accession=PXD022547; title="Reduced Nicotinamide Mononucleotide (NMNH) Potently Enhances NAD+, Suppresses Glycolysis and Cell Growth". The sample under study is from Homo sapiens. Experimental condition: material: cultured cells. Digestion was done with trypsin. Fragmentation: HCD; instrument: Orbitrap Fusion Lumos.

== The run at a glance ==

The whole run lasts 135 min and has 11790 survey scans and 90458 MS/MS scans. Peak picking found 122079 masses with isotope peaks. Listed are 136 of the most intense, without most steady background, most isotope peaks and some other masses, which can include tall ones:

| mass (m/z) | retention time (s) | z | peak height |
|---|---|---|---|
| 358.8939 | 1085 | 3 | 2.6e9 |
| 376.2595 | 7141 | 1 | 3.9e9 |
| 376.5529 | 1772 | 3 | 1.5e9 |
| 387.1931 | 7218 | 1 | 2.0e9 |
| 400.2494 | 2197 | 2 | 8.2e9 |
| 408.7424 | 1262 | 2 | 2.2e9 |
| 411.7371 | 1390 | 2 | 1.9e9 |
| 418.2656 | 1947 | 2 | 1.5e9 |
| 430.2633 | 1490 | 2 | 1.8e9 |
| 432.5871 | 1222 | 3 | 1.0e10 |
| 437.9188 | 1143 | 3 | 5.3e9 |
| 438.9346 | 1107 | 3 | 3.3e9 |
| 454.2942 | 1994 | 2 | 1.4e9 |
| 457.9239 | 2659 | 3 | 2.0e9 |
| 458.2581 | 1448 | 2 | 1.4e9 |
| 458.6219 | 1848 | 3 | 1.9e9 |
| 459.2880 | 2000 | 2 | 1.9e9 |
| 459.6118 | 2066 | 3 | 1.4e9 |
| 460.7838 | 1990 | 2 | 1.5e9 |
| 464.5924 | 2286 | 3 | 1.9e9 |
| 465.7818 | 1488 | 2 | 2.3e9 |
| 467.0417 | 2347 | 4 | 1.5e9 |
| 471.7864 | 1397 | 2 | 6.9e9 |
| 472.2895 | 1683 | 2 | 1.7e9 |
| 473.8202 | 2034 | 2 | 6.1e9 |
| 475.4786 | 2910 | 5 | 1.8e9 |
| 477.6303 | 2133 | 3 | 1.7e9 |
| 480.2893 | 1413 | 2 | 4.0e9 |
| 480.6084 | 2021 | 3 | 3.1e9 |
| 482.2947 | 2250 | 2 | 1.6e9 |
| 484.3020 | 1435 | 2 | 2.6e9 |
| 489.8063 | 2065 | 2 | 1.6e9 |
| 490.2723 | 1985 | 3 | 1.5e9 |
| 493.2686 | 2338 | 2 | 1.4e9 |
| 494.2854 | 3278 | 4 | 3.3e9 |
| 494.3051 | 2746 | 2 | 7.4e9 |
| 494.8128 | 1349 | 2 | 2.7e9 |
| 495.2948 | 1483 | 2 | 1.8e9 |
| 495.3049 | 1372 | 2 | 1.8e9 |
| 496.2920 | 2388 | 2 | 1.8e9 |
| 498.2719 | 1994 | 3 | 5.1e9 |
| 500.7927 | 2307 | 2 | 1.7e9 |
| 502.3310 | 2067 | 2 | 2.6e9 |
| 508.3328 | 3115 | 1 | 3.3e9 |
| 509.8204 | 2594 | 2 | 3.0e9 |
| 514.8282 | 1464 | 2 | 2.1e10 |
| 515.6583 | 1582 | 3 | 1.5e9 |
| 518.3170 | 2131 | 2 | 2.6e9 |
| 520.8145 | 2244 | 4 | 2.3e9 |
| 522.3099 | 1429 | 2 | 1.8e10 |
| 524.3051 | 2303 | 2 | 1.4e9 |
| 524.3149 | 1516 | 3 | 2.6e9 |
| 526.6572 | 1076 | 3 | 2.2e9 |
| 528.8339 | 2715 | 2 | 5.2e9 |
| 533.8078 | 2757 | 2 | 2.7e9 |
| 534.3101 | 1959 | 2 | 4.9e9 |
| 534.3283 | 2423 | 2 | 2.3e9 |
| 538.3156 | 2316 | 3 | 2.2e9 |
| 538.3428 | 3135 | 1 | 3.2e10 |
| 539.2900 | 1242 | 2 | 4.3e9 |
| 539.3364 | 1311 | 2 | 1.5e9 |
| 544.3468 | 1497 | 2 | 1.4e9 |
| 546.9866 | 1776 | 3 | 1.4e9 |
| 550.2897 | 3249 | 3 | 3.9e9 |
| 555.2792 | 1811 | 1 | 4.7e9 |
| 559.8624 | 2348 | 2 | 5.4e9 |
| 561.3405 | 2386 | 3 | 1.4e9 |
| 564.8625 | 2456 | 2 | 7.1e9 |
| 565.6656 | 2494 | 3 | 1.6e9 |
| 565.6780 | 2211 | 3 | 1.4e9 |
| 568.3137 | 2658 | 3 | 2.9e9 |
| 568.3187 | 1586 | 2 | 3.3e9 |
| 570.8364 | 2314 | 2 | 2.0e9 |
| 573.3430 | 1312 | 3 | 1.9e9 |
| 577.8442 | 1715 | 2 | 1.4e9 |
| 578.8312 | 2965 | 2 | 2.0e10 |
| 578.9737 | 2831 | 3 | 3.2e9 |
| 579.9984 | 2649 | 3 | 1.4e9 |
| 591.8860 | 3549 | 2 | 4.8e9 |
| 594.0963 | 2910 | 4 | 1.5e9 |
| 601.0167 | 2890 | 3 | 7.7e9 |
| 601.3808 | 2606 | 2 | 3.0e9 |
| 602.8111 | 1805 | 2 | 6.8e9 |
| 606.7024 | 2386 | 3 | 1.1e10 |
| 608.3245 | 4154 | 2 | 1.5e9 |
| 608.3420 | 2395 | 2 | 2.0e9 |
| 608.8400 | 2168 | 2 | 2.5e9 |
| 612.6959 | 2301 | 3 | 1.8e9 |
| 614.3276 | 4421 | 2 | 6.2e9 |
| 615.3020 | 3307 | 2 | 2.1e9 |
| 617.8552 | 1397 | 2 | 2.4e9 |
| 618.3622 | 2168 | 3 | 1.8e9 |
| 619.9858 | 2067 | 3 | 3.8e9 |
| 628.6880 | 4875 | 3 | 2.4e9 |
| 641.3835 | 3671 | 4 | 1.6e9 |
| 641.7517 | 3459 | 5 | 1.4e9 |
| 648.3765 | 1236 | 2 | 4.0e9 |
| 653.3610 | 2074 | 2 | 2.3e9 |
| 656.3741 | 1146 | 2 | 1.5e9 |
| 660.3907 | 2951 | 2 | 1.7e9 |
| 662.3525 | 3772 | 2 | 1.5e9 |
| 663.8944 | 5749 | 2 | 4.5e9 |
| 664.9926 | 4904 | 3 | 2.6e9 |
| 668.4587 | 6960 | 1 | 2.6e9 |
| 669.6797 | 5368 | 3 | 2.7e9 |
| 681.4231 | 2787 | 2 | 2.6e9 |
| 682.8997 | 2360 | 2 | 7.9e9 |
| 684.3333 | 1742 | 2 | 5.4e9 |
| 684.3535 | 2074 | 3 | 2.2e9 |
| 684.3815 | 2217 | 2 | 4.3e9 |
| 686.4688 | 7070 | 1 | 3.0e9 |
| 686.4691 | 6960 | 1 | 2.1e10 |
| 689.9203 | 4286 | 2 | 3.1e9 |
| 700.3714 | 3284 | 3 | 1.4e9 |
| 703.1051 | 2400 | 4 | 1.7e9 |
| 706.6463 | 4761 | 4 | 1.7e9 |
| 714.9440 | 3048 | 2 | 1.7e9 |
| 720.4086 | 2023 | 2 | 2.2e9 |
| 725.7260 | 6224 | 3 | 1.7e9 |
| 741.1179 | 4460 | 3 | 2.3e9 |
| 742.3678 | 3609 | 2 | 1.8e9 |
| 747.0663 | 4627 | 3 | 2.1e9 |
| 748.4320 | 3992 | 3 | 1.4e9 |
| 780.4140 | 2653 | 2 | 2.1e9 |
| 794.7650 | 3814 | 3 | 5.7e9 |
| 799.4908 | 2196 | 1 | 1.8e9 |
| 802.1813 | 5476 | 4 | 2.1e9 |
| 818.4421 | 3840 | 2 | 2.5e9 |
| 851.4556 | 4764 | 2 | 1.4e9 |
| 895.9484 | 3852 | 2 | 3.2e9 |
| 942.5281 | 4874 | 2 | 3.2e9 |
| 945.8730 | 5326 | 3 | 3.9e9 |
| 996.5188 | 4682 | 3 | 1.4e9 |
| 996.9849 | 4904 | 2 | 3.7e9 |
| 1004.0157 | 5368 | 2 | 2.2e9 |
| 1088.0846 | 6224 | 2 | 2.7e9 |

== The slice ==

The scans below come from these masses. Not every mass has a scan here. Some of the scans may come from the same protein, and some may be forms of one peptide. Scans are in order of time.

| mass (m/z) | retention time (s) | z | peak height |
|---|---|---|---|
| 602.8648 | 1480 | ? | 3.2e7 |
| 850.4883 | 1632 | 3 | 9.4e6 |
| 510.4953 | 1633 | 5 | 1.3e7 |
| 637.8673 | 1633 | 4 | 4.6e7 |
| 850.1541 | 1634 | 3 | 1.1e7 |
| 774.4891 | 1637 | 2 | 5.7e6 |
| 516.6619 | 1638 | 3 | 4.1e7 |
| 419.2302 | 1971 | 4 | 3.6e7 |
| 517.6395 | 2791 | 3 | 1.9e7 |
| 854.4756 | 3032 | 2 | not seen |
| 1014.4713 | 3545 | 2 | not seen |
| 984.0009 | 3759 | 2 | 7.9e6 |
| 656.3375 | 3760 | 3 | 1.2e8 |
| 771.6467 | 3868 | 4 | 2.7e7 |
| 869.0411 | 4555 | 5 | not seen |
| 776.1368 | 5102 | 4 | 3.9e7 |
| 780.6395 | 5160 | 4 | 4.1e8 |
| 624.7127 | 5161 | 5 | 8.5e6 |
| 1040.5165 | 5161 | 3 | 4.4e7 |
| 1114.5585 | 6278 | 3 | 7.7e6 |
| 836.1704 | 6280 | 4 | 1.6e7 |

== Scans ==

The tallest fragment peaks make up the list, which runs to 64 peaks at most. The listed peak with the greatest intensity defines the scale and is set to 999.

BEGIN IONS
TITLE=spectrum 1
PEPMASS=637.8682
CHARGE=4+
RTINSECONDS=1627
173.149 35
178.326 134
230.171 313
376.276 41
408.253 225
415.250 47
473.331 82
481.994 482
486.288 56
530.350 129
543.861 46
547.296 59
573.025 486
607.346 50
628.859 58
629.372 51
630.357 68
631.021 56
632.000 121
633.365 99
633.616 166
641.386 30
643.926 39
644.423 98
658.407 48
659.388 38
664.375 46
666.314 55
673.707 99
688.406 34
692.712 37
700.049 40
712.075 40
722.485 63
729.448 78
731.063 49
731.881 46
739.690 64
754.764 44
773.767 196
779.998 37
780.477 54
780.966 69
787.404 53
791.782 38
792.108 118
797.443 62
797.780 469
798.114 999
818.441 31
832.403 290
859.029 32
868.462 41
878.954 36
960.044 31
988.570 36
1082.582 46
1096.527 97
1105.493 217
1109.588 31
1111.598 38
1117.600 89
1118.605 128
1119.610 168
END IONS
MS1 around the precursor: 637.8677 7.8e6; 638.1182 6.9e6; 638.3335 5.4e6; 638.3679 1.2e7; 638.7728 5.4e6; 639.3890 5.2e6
Leading candidate: (+229.16)-GGAASGSDSADK(+229.16)K(+229.16)AQGPK(+229.16)
Reliability: secure, 99%
Alternatives: none found
From: Peptidyl-prolyl cis-trans isomerase NIMA-interacting 4 (PIN4, Q9Y237)
Labelled peaks: 230.171 = whole tag; 376.276 = y1; 415.250 = b3; 473.331 = y2; 481.994 = y7+++; 486.288 = b4; 530.350 = y3; 543.861 = y6++; 573.025 = y10+++; 607.346 = b13+++; 631.021 = b14+++; 633.365 = p-H2O++++; 633.616 = p-NH3++++; 641.386 = y4-NH3; 658.407 = y4; 659.388 = y13+++; 673.707 = b15+++; 688.406 = y14+++; 692.712 = b16+++; 712.075 = y15+++; 722.485 = y7++; 729.448 = y5; 731.881 = b12++; 754.764 = y17+++; 779.998 = y8++; 832.403 = b8; 859.029 = y10++; 988.570 = y13++; 1105.493 = b11

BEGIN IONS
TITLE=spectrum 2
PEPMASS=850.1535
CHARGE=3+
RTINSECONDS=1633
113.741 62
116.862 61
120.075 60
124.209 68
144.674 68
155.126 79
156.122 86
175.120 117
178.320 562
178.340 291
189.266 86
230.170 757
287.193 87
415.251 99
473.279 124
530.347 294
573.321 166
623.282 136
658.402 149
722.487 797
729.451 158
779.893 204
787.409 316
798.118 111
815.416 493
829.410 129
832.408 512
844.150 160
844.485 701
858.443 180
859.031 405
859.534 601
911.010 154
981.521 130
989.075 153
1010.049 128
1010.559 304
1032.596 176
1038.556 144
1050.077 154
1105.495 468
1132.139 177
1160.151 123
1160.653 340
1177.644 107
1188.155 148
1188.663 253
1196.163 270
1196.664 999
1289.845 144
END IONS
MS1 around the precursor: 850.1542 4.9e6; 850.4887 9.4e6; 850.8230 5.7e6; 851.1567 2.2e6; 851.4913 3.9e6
The same neutral mass as scan 1, in a different charge state and at about the same time. Shared peaks include that scan's b3, b8, b11, y3, y4, y5, y7++ and y10++.
Leading candidate: (+229.16)-GGAASGSDSADK(+229.16)K(+229.16)AQGPK(+229.16)
Reliability: secure, 99%
Alternatives: none found
From: Peptidyl-prolyl cis-trans isomerase NIMA-interacting 4 (PIN4, Q9Y237)
Labelled peaks: 230.170 = whole tag; 287.193 = b1; 415.251 = b3; 530.347 = y3; 573.321 = b5; 658.402 = y4; 722.487 = y7++; 729.451 = y5; 832.408 = b8; 844.150 = p-H2O+++; 844.485 = p-NH3+++; 859.031 = y10++; 859.534 = y10++ isotope; 1010.049 = b15++; 1010.559 = b15++ isotope; 1038.556 = b16++; 1105.495 = b11

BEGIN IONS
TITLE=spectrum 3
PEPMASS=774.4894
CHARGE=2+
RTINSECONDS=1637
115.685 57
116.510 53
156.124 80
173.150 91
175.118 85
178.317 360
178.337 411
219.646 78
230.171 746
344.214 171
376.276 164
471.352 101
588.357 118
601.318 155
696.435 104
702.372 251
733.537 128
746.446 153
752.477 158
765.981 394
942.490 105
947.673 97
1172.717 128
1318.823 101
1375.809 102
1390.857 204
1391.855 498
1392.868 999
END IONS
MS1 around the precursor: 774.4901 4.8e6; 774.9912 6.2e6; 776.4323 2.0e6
Leading candidate: (+229.16)-NQETIK(+229.16)K(+229.16)
Reliability: secure, 98%
Alternatives: none found
From: ATP-dependent RNA helicase DDX50 (DDX50, Q9BQ39)
Labelled peaks: 230.171 = whole tag; 344.214 = b1; 376.276 = y1; 601.318 = b3; 702.372 = b4; 733.537 = y2; 765.981 = p-NH3++; 947.673 = y4; 1172.717 = b6

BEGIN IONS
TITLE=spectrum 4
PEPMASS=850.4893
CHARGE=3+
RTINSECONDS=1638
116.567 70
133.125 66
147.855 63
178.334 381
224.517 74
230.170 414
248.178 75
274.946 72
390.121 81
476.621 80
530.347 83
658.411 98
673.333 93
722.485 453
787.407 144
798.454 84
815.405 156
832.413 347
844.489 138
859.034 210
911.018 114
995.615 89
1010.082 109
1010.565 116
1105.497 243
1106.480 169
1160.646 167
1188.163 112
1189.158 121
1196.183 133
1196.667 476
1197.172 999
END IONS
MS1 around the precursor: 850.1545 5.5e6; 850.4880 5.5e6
Leading candidate: (+229.16)-GGAASGSDSADK(+229.16)K(+229.16)AQGPK(+229.16) via the M+1 peak
Reliability: uncertain, 60%
Alternatives: none found
From: Peptidyl-prolyl cis-trans isomerase NIMA-interacting 4 (PIN4, Q9Y237), if the peptide is right
Labelled peaks: 230.170 = whole tag; 530.347 = y3; 658.411 = y4; 722.485 = y7++; 844.489 = p-NH3+++; 859.034 = y10++; 1105.497 = b11

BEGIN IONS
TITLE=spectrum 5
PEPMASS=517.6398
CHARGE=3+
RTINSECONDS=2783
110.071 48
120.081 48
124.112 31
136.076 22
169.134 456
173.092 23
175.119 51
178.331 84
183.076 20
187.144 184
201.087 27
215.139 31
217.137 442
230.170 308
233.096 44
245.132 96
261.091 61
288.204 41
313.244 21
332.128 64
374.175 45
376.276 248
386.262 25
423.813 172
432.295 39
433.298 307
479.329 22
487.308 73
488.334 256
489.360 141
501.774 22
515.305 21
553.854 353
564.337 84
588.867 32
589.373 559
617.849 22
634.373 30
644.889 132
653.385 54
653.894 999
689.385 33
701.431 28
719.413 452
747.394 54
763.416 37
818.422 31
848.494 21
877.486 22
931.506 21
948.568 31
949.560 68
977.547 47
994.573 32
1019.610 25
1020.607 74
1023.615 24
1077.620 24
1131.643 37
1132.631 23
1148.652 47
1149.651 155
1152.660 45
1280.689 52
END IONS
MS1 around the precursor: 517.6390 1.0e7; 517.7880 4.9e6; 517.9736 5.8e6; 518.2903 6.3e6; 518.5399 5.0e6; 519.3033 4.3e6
Leading candidate: IMEAMEK(+229.16)LK(+229.16)
Reliability: secure, 99%
Alternatives: none found
From: Peptidyl-prolyl cis-trans isomerase NIMA-interacting 4 (PIN4, Q9Y237)
Labelled peaks: 173.092 = internal EA-CO; 183.076 = internal EA-H2O; 201.087 = internal EA; 217.137 = a2; 230.170 = whole tag; 233.096 = internal ME-CO; 245.132 = b2; 261.091 = internal ME; 332.128 = internal MEA; 374.175 = b3; 376.276 = y1; 423.813 = y3++; 479.329 = y4-H2O++; 487.308 = internal EK(+229.16); 488.334 = y4++; 489.360 = y2; 553.854 = y5++; 589.373 = y6++; 644.889 = y7-H2O++; 653.894 = y7++; 689.385 = internal AMEK(+229.16); 719.413 = y8++

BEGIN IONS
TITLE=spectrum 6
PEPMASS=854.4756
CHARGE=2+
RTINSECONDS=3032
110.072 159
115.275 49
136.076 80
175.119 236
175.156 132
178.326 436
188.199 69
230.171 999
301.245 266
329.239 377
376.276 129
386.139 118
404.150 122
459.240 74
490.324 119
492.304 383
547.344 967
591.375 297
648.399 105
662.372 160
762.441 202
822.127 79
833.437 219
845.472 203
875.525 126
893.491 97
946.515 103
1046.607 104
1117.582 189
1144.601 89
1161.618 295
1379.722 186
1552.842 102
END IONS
Leading candidate: (+229.16)-VYVGNLGNN(+0.98)GNK(+229.16)
Reliability: secure, 99%
Alternatives: none found
From: Serine/arginine-rich splicing factor 3 (SRSF3, P84103)
Labelled peaks: 136.076 = Imm-Y; 230.171 = whole tag; 301.245 = a1; 329.239 = b1; 376.276 = y1; 490.324 = y2; 492.304 = b2; 547.344 = y3; 591.375 = b3; 648.399 = b4; 662.372 = y4; 762.441 = b5; 833.437 = y6; 845.472 = p-H2O++; 875.525 = b6; 946.515 = y7; 1117.582 = y9; 1144.601 = b9-NH3; 1161.618 = b9; 1379.722 = y11

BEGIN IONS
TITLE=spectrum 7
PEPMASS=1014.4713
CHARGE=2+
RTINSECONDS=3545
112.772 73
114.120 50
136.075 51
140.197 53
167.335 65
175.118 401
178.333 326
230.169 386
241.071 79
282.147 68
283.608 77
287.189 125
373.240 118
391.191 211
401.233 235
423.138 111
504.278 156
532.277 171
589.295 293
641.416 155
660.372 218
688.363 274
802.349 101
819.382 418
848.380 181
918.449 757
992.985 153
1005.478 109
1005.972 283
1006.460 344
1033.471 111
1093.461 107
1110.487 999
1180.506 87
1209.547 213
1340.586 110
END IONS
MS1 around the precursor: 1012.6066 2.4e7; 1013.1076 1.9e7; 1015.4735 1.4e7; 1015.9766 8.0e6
Leading candidate: (+229.16)-GNMGVC(+57.02)FDVPTTESER
Reliability: secure, 99%
Alternatives: none found
From: ATP-dependent RNA helicase DDX50 (DDX50, Q9BQ39)
Labelled peaks: 175.118 = y1; 230.169 = whole tag; 287.189 = b1; 373.240 = a2; 391.191 = y3; 401.233 = b2; 504.278 = a3; 532.277 = b3; 589.295 = b4; 660.372 = a5; 688.363 = b5; 802.349 = y7-NH3; 819.382 = y7; 918.449 = y8; 1033.471 = y9; 1093.461 = b8-NH3; 1110.487 = b8; 1209.547 = b9; 1340.586 = y11

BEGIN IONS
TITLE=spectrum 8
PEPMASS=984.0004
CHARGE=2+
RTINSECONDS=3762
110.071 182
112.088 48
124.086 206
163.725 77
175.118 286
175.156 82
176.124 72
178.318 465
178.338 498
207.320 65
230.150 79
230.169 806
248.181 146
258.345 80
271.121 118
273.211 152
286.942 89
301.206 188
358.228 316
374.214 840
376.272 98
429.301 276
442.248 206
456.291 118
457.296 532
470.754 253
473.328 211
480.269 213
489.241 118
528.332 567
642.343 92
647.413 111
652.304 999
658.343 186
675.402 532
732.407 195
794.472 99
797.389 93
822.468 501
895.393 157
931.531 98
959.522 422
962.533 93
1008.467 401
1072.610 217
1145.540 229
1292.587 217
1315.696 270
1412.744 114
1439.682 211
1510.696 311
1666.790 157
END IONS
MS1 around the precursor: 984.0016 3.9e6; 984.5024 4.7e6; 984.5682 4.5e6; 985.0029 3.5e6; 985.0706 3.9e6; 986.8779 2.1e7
Leading candidate: (+229.16)-AGVAFFHLQDYDQAR
Reliability: secure, 99%
Alternatives: none found
From: Tetratricopeptide repeat protein 9C (TTC9C, Q8N5M4)
Labelled peaks: 110.071 = Imm-H; 112.088 = Imm-R-NH3; 175.118 = y1; 176.124 = y1 isotope; 230.169 = whole tag; 273.211 = a1; 301.206 = b1; 358.228 = b2; 374.214 = y3; 429.301 = a3; 457.296 = b3; 480.269 = b7++; 489.241 = y4; 528.332 = b4; 652.304 = y5; 658.343 = b10++; 675.402 = b5; 794.472 = a6; 797.389 = b12++; 822.468 = b6; 895.393 = y7; 931.531 = a7; 959.522 = b7; 1008.467 = y8; 1072.610 = b8; 1145.540 = y9; 1292.587 = y10; 1315.696 = b10; 1439.682 = y11; 1510.696 = y12; 1666.790 = y14

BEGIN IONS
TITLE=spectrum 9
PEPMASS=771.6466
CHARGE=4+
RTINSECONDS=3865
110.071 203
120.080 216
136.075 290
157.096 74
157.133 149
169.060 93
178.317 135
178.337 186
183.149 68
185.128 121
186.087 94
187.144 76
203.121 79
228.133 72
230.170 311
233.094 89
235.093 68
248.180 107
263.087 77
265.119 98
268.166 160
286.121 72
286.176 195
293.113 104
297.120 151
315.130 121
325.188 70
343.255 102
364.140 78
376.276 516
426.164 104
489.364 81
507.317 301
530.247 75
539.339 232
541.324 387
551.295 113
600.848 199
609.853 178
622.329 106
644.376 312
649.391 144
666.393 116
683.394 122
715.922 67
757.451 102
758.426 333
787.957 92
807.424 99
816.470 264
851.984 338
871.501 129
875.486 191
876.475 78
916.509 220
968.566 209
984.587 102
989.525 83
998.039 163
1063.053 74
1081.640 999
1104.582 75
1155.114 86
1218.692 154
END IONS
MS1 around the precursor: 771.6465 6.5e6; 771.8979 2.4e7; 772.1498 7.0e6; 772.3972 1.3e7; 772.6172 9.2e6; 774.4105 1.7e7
Leading candidate: LATMMVQGQEYEAGGSVIHPLNLHMK(+229.16)
Reliability: secure, 99%
Alternatives: none found
From: Prenylcysteine oxidase 1 (PCYOX1, Q9UHG3)
Labelled peaks: 110.071 = Imm-H; 136.075 = Imm-Y; 157.133 = a2; 185.128 = b2; 186.087 = internal QG; 228.133 = internal VQ; 230.170 = whole tag; 233.094 = internal TM; 235.093 = internal MM-CO; 263.087 = internal MM; 265.119 = internal EY-CO; 268.166 = b3-H2O; 286.176 = b3; 293.113 = internal EY; 297.120 = internal GQE-H2O; 315.130 = internal GQE; 325.188 = internal PLN; 376.276 = y1; 507.317 = y2; 530.247 = b5-H2O; 541.324 = y7++; 609.853 = y8++; 644.376 = y3; 666.393 = y9++; 715.922 = y10++; 787.957 = y12++; 816.470 = y13++; 851.984 = y14++; 871.501 = y5; 916.509 = y15++; 984.587 = y6; 989.525 = y16-NH3++; 998.039 = y16++; 1081.640 = y7; 1218.692 = y8

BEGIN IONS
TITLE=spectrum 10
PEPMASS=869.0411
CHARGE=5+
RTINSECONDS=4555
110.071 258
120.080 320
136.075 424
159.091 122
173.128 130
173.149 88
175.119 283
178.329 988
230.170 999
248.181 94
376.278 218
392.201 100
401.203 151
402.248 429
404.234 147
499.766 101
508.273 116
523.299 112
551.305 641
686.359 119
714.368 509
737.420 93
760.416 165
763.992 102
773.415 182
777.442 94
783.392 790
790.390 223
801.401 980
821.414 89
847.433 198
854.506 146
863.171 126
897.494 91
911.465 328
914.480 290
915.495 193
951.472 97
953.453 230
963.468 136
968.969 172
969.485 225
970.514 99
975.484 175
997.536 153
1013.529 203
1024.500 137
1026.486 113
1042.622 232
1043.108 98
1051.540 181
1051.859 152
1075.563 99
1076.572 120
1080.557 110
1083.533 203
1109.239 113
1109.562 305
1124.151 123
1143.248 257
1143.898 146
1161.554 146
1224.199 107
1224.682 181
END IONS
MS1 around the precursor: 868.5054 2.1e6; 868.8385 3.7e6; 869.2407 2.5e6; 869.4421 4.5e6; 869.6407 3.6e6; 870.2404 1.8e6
Leading candidate: (+229.16)-SSFYSLTSSNISK(+229.16)WELDDSSEK(+229.16)HAYSWDINR via the M+1 peak
Reliability: secure, 98%
Alternatives: none found
From: Nuclear pore complex protein Nup133 (NUP133, Q8WUM0)
Labelled peaks: 110.071 = Imm-H; 120.080 = Imm-F; 136.075 = Imm-Y; 159.091 = Imm-W; 175.119 = y1; 230.170 = whole tag; 402.248 = y3; 404.234 = b2; 523.299 = a3; 551.305 = b3; 714.368 = b4; 783.392 = b5-H2O; 790.390 = y6; 801.401 = b5; 911.465 = y13++; 914.480 = b6; 953.453 = y7; 968.969 = y14++; 975.484 = y20+++; 997.536 = b7-H2O; 1024.500 = y8; 1026.486 = y15++; 1109.239 = y24+++; 1161.554 = y9

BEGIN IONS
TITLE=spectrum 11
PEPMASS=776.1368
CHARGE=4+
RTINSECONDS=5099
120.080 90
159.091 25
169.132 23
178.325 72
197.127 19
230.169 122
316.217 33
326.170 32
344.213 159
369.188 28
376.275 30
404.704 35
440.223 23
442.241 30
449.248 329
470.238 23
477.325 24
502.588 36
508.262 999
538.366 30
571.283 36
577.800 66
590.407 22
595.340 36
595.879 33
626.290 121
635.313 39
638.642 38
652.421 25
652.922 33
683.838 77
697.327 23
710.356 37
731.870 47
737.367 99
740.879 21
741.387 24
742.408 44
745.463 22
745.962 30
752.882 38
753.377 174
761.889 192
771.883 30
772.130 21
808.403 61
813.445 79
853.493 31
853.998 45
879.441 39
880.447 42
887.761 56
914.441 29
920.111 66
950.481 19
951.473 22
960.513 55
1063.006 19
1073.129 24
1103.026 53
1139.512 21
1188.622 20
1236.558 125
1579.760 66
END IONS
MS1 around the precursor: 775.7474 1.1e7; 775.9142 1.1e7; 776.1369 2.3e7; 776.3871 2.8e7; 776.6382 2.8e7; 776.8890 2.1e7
Leading candidate: (+229.16)-NPPGFAFVEFEDPRDAADAVRELD(-18.01)GR
Reliability: favoured, 80%
Alternatives: none found
From: Serine/arginine-rich splicing factor 3 (SRSF3, P84103), if the peptide is right
Labelled peaks: 120.080 = Imm-F; 230.169 = whole tag; 316.217 = a1; 344.213 = b1; 369.188 = internal DPR; 440.223 = internal PRDA; 442.241 = y4; 449.248 = y8++; 470.238 = internal PPGFA; 508.262 = y14+++; 571.283 = y5; 577.800 = y11++; 595.340 = b4; 626.290 = internal PRDAAD; 635.313 = y12++; 638.642 = y17+++; 710.356 = y6-NH3; 742.408 = b5; 752.882 = y14-H2O++; 753.377 = y14-NH3++; 761.889 = y14++; 771.883 = p-NH3++++; 772.130 = p-NH3++++ isotope; 813.445 = b6; 887.761 = y24+++; 920.111 = y25+++; 960.513 = b7; 1063.006 = y19-NH3++; 1103.026 = b18++; 1188.622 = b9; 1579.760 = b12

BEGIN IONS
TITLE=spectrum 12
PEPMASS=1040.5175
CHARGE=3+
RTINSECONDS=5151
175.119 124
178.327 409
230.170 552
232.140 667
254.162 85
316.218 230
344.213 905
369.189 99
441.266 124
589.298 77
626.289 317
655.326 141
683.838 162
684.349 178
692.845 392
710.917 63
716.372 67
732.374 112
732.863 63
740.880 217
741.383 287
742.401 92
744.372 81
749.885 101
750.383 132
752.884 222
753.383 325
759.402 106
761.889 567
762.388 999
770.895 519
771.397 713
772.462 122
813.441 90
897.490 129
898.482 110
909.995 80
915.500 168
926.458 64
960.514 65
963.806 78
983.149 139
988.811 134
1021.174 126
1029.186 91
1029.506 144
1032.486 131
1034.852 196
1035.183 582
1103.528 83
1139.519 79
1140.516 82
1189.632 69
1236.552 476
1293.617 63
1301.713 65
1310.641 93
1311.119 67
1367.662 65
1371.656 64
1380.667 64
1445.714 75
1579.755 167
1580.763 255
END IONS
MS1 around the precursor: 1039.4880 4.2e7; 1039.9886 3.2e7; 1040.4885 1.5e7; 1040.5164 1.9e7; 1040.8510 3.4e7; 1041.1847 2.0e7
Leading candidate: (+229.16)-NPPGFAFVEFEDPRDAADAVRELDGR
Reliability: probable, 90%
Alternatives: none found
From: Serine/arginine-rich splicing factor 3 (SRSF3, P84103)
Labelled peaks: 175.119 = y1; 230.170 = whole tag; 232.140 = y2; 316.218 = a1; 344.213 = b1; 369.189 = internal DPR; 441.266 = b2; 589.298 = y5; 626.289 = internal PRDAAD; 761.889 = y14-H2O++; 762.388 = y14-NH3++; 770.895 = y14++; 771.397 = y14++ isotope; 813.441 = b6; 897.490 = y8-H2O; 898.482 = y8-NH3; 915.500 = y8; 960.514 = b7; 1579.755 = b12; 1580.763 = b12 isotope

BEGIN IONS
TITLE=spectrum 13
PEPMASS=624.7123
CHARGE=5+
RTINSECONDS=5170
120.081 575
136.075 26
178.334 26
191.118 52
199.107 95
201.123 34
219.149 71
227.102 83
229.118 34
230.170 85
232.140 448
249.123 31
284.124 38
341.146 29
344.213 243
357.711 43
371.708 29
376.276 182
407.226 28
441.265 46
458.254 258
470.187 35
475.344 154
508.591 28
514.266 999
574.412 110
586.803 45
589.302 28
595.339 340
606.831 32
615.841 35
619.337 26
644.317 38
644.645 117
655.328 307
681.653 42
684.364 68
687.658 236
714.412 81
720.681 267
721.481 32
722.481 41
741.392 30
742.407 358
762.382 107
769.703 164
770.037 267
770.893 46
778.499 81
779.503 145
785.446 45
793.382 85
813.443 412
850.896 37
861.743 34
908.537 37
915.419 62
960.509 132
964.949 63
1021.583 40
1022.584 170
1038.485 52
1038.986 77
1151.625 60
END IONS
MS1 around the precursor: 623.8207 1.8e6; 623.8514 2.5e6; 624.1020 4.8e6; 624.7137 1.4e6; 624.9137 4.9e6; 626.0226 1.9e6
The same neutral mass as scan 12, at another charge and at about the same time. Recurring here: that scan's b1, b2, b6, b7, y2 and y14++.
Leading candidate: (+229.16)-NPPGFAFVEFEDPRDAADAVRELDGR
Reliability: secure, 99%
Alternatives: none found
From: Serine/arginine-rich splicing factor 3 (SRSF3, P84103)
Labelled peaks: 120.081 = Imm-F; 201.123 = internal VE-CO; 229.118 = internal VE; 230.170 = whole tag; 232.140 = y2; 344.213 = b1; 441.265 = b2; 458.254 = y8++; 514.266 = y14+++; 586.803 = y11++; 595.339 = b4; 644.317 = y12++; 644.645 = y17+++; 687.658 = y18+++; 714.412 = a5; 720.681 = y19+++; 742.407 = b5; 762.382 = y14-NH3++; 769.703 = y20+++; 770.037 = y20+++ isotope; 770.893 = y14++; 785.446 = a6; 793.382 = y21+++; 813.443 = b6; 960.509 = b7

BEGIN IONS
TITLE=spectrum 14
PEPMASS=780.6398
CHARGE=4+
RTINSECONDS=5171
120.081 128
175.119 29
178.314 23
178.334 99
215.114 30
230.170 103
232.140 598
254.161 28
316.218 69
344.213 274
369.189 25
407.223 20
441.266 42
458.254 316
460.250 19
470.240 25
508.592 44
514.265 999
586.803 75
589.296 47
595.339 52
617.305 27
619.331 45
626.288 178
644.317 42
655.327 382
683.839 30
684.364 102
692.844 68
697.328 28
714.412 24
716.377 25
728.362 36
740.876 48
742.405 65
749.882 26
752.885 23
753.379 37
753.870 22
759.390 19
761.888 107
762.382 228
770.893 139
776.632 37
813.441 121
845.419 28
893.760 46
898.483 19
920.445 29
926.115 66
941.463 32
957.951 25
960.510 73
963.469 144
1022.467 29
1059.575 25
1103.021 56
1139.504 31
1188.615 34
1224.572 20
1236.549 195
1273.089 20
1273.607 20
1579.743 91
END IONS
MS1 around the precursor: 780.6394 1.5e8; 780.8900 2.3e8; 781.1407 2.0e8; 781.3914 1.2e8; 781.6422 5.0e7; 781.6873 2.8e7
The same neutral mass as scan 12, in a different charge state and at about the same time. The peaks in common include that scan's b2, b6, b7, b12, y1, y2, y5 and y14++.
Leading candidate: (+229.16)-NPPGFAFVEFEDPRDAADAVRELDGR
Reliability: secure, 99%
Alternatives: none found
From: Serine/arginine-rich splicing factor 3 (SRSF3, P84103)
Labelled peaks: 120.081 = Imm-F; 175.119 = y1; 215.114 = y2-NH3; 230.170 = whole tag; 232.140 = y2; 254.161 = internal PR; 316.218 = a1; 344.213 = b1; 369.189 = internal DPR; 441.266 = b2; 458.254 = y8++; 460.250 = y4; 470.240 = internal PPGFA; 514.265 = y14+++; 586.803 = y11++; 589.296 = y5; 595.339 = b4; 617.305 = internal PPGFAF; 626.288 = internal PRDAAD; 644.317 = y12++; 714.412 = a5; 728.362 = y6-NH3; 742.405 = b5; 761.888 = y14-H2O++; 762.382 = y14-NH3++; 770.893 = y14++; 813.441 = b6; 893.760 = y24+++; 898.483 = y8-NH3; 926.115 = y25+++; 957.951 = y17-NH3++; 960.510 = b7; 963.469 = b24+++; 1022.467 = y18-NH3++; 1059.575 = b8; 1103.021 = b18++; 1188.615 = b9; 1579.743 = b12

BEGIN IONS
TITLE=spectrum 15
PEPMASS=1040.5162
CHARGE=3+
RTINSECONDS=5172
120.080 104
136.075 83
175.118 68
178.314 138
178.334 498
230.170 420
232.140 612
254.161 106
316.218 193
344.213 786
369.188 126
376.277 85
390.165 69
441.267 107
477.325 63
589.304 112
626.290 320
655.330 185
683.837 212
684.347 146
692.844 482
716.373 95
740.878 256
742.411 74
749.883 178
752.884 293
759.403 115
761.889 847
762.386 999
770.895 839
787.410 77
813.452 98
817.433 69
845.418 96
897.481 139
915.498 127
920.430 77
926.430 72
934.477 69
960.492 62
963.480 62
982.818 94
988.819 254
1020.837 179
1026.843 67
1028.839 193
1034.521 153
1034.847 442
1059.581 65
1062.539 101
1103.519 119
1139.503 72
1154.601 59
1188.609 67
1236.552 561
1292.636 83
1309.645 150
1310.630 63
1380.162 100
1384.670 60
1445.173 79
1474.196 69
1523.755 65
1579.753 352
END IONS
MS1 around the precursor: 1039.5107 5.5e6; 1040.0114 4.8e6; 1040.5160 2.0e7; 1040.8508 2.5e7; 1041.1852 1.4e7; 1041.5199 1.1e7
The same neutral mass as scan 13, in a different charge state and at about the same time. The peaks in common include that scan's b1, b2, b5, b6, y2 and y14++.
Leading candidate: (+229.16)-NPPGFAFVEFEDPRDAADAVRELDGR
Reliability: probable, 90%
Alternatives: none found
From: Serine/arginine-rich splicing factor 3 (SRSF3, P84103)
Labelled peaks: 120.080 = Imm-F; 175.118 = y1; 230.170 = whole tag; 232.140 = y2; 254.161 = internal PR; 316.218 = a1; 344.213 = b1; 369.188 = internal DPR; 441.267 = b2; 589.304 = y5; 626.290 = internal PRDAAD; 742.411 = b5; 761.889 = y14-H2O++; 762.386 = y14-NH3++; 770.895 = y14++; 813.452 = b6; 897.481 = y8-H2O; 915.498 = y8; 1034.521 = p-H2O+++; 1034.847 = p-NH3+++; 1059.581 = b8; 1154.601 = y11-H2O; 1188.609 = b9; 1380.162 = y25-NH3++; 1523.755 = y14-NH3; 1579.753 = b12

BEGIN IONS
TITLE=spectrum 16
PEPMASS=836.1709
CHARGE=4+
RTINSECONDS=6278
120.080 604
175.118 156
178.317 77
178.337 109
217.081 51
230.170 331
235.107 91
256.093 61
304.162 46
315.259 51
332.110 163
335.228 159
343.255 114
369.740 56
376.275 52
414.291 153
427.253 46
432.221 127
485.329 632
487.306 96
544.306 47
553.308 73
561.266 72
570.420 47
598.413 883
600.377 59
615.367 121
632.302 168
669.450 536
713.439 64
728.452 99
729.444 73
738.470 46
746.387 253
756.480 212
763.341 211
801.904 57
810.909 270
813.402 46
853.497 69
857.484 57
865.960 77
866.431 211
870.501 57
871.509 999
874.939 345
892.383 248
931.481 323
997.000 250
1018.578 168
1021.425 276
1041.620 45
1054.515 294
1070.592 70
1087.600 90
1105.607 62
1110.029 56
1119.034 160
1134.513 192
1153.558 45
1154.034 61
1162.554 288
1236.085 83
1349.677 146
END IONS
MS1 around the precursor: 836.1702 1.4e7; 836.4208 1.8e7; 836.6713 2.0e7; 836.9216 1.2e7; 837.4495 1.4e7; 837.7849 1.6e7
Leading candidate: (+229.16)-LAALASDFSEDMLQEK(+229.16)IEEMAEQER
Reliability: secure, 99%
Alternatives: none found
From: Nuclear pore complex protein Nup133 (NUP133, Q8WUM0)
Labelled peaks: 120.080 = Imm-F; 175.118 = y1; 217.081 = internal SE; 230.170 = whole tag; 235.107 = internal FS; 304.162 = y2; 315.259 = a1; 332.110 = internal SED; 343.255 = b1; 414.291 = b2; 432.221 = y3; 485.329 = b3; 487.306 = internal EK(+229.16); 561.266 = y4; 570.420 = a4; 598.413 = b4; 615.367 = internal QEK(+229.16); 632.302 = y5; 669.450 = b5; 728.452 = internal LQEK(+229.16); 738.470 = b6-H2O; 746.387 = y10++; 756.480 = b6; 763.341 = y6; 801.904 = y11-H2O++; 810.909 = y11++; 853.497 = b7-H2O; 866.431 = y12-NH3++; 871.509 = b7; 874.939 = y12++; 892.383 = y7; 931.481 = y13++; 997.000 = y14++; 1018.578 = b8; 1021.425 = y8; 1054.515 = y15++; 1087.600 = b9-H2O; 1105.607 = b9; 1110.029 = y16-H2O++; 1119.034 = y16++; 1134.513 = y9; 1154.034 = y17-NH3++; 1162.554 = y17++; 1236.085 = y18++; 1349.677 = b11

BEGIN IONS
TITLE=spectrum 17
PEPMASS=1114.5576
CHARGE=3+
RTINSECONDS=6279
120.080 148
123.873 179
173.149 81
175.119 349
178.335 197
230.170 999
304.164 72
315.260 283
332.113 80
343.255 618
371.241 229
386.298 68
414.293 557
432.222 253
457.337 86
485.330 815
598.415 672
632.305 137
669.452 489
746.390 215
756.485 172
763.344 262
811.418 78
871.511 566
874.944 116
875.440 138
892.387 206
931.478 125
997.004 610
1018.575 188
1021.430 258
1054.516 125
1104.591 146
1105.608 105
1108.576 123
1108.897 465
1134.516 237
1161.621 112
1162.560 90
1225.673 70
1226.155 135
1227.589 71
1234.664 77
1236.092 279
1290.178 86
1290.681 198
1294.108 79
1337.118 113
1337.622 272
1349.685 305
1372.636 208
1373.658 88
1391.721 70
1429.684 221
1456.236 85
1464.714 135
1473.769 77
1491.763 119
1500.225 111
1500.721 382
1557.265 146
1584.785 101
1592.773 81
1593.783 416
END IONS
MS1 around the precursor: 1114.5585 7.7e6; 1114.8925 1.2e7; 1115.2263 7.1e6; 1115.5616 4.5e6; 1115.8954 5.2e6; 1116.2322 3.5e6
The same neutral mass as scan 16, in a different charge state and at about the same time. The peaks in common include that scan's y9, y10++, y12++, y13++, y14++, y15++, y17++ and y18++.
Leading candidate: (+229.16)-LAALASDFSEDMLQEK(+229.16)IEEMAEQER
Reliability: secure, 99%
Alternatives: none found
From: Nuclear pore complex protein Nup133 (NUP133, Q8WUM0)
Labelled peaks: 120.080 = Imm-F; 175.119 = y1; 230.170 = whole tag; 304.164 = y2; 315.260 = a1; 332.113 = internal SED; 343.255 = b1; 386.298 = a2; 414.293 = b2; 432.222 = y3; 457.337 = a3; 485.330 = b3; 598.415 = b4; 632.305 = y5; 669.452 = b5; 746.390 = y10++; 756.485 = b6; 763.344 = y6; 871.511 = b7; 874.944 = y12++; 875.440 = y12++ isotope; 892.387 = y7; 931.478 = y13++; 997.004 = y14++; 1018.575 = b8; 1021.430 = y8; 1054.516 = y15++; 1104.591 = b16++; 1105.608 = b9; 1108.897 = p-NH3+++; 1134.516 = y9; 1162.560 = y17++; 1227.589 = y18-NH3++; 1234.664 = b10; 1236.092 = y18++; 1290.178 = b19++; 1290.681 = b19++ isotope; 1337.118 = y20++; 1337.622 = y20++ isotope; 1349.685 = b11; 1372.636 = y21++; 1464.714 = y23++; 1473.769 = y10-H2O; 1491.763 = y10; 1500.225 = y24++; 1500.721 = y24++ isotope

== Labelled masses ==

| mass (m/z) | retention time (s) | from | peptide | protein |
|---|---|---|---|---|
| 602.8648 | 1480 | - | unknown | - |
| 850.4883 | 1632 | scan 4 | (+229.16)-GGAASGSDSADK(+229.16)K(+229.16)AQGPK(+229.16) via the M+1 peak (uncertain) | PIN4, if the peptide is right |
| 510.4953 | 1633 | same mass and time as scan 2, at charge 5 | (+229.16)-GGAASGSDSADK(+229.16)K(+229.16)AQGPK(+229.16) | PIN4 |
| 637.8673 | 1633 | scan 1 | (+229.16)-GGAASGSDSADK(+229.16)K(+229.16)AQGPK(+229.16) | PIN4 |
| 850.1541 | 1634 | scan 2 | (+229.16)-GGAASGSDSADK(+229.16)K(+229.16)AQGPK(+229.16) | PIN4 |
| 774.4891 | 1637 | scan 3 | (+229.16)-NQETIK(+229.16)K(+229.16) | DDX50 |
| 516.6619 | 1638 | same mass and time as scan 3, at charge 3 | (+229.16)-NQETIK(+229.16)K(+229.16) | DDX50 |
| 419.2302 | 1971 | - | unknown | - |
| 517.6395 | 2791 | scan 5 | IMEAMEK(+229.16)LK(+229.16) | PIN4 |
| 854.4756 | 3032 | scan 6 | (+229.16)-VYVGNLGNN(+0.98)GNK(+229.16) | SRSF3 |
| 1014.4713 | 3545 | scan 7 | (+229.16)-GNMGVC(+57.02)FDVPTTESER | DDX50 |
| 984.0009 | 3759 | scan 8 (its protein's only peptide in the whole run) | (+229.16)-AGVAFFHLQDYDQAR | TTC9C (rests on one peptide) |
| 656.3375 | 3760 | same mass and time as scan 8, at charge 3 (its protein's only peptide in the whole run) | (+229.16)-AGVAFFHLQDYDQAR | TTC9C (rests on one peptide) |
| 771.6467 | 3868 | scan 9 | LATMMVQGQEYEAGGSVIHPLNLHMK(+229.16) | PCYOX1 |
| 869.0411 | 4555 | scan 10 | (+229.16)-SSFYSLTSSNISK(+229.16)WELDDSSEK(+229.16)HAYSWDINR via the M+1 peak | NUP133 |
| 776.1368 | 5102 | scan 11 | (+229.16)-NPPGFAFVEFEDPRDAADAVRELD(-18.01)GR (uncertain) | SRSF3, if the peptide is right |
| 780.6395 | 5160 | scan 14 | (+229.16)-NPPGFAFVEFEDPRDAADAVRELDGR | SRSF3 |
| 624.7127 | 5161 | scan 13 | (+229.16)-NPPGFAFVEFEDPRDAADAVRELDGR | SRSF3 |
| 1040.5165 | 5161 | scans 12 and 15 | (+229.16)-NPPGFAFVEFEDPRDAADAVRELDGR | SRSF3 |
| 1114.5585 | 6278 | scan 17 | (+229.16)-LAALASDFSEDMLQEK(+229.16)IEEMAEQER | NUP133 |
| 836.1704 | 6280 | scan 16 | (+229.16)-LAALASDFSEDMLQEK(+229.16)IEEMAEQER | NUP133 |

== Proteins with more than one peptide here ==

- Scans 1, 2 and 5: 2 peptides of Peptidyl-prolyl cis-trans isomerase NIMA-interacting 4 (PIN4, Q9Y237). These scans cover residues 15-32 and 51-59 of its 131 residues. Scan 4 may belong here too.
- Scans 3 and 7: 2 peptides of ATP-dependent RNA helicase DDX50 (DDX50, Q9BQ39). These scans cover residues 202-208 and 628-643 of its 737 residues.
- Scans 6, 12, 13, 14 and 15: 2 peptides of Serine/arginine-rich splicing factor 3 (SRSF3, P84103). These scans cover residues 12-23 and 44-69 of its 164 residues. Scan 11 may belong here too.
- Scans 10, 16 and 17: 2 peptides of Nuclear pore complex protein Nup133 (NUP133, Q8WUM0). These scans cover residues 284-314 and 976-1000 of its 1156 residues.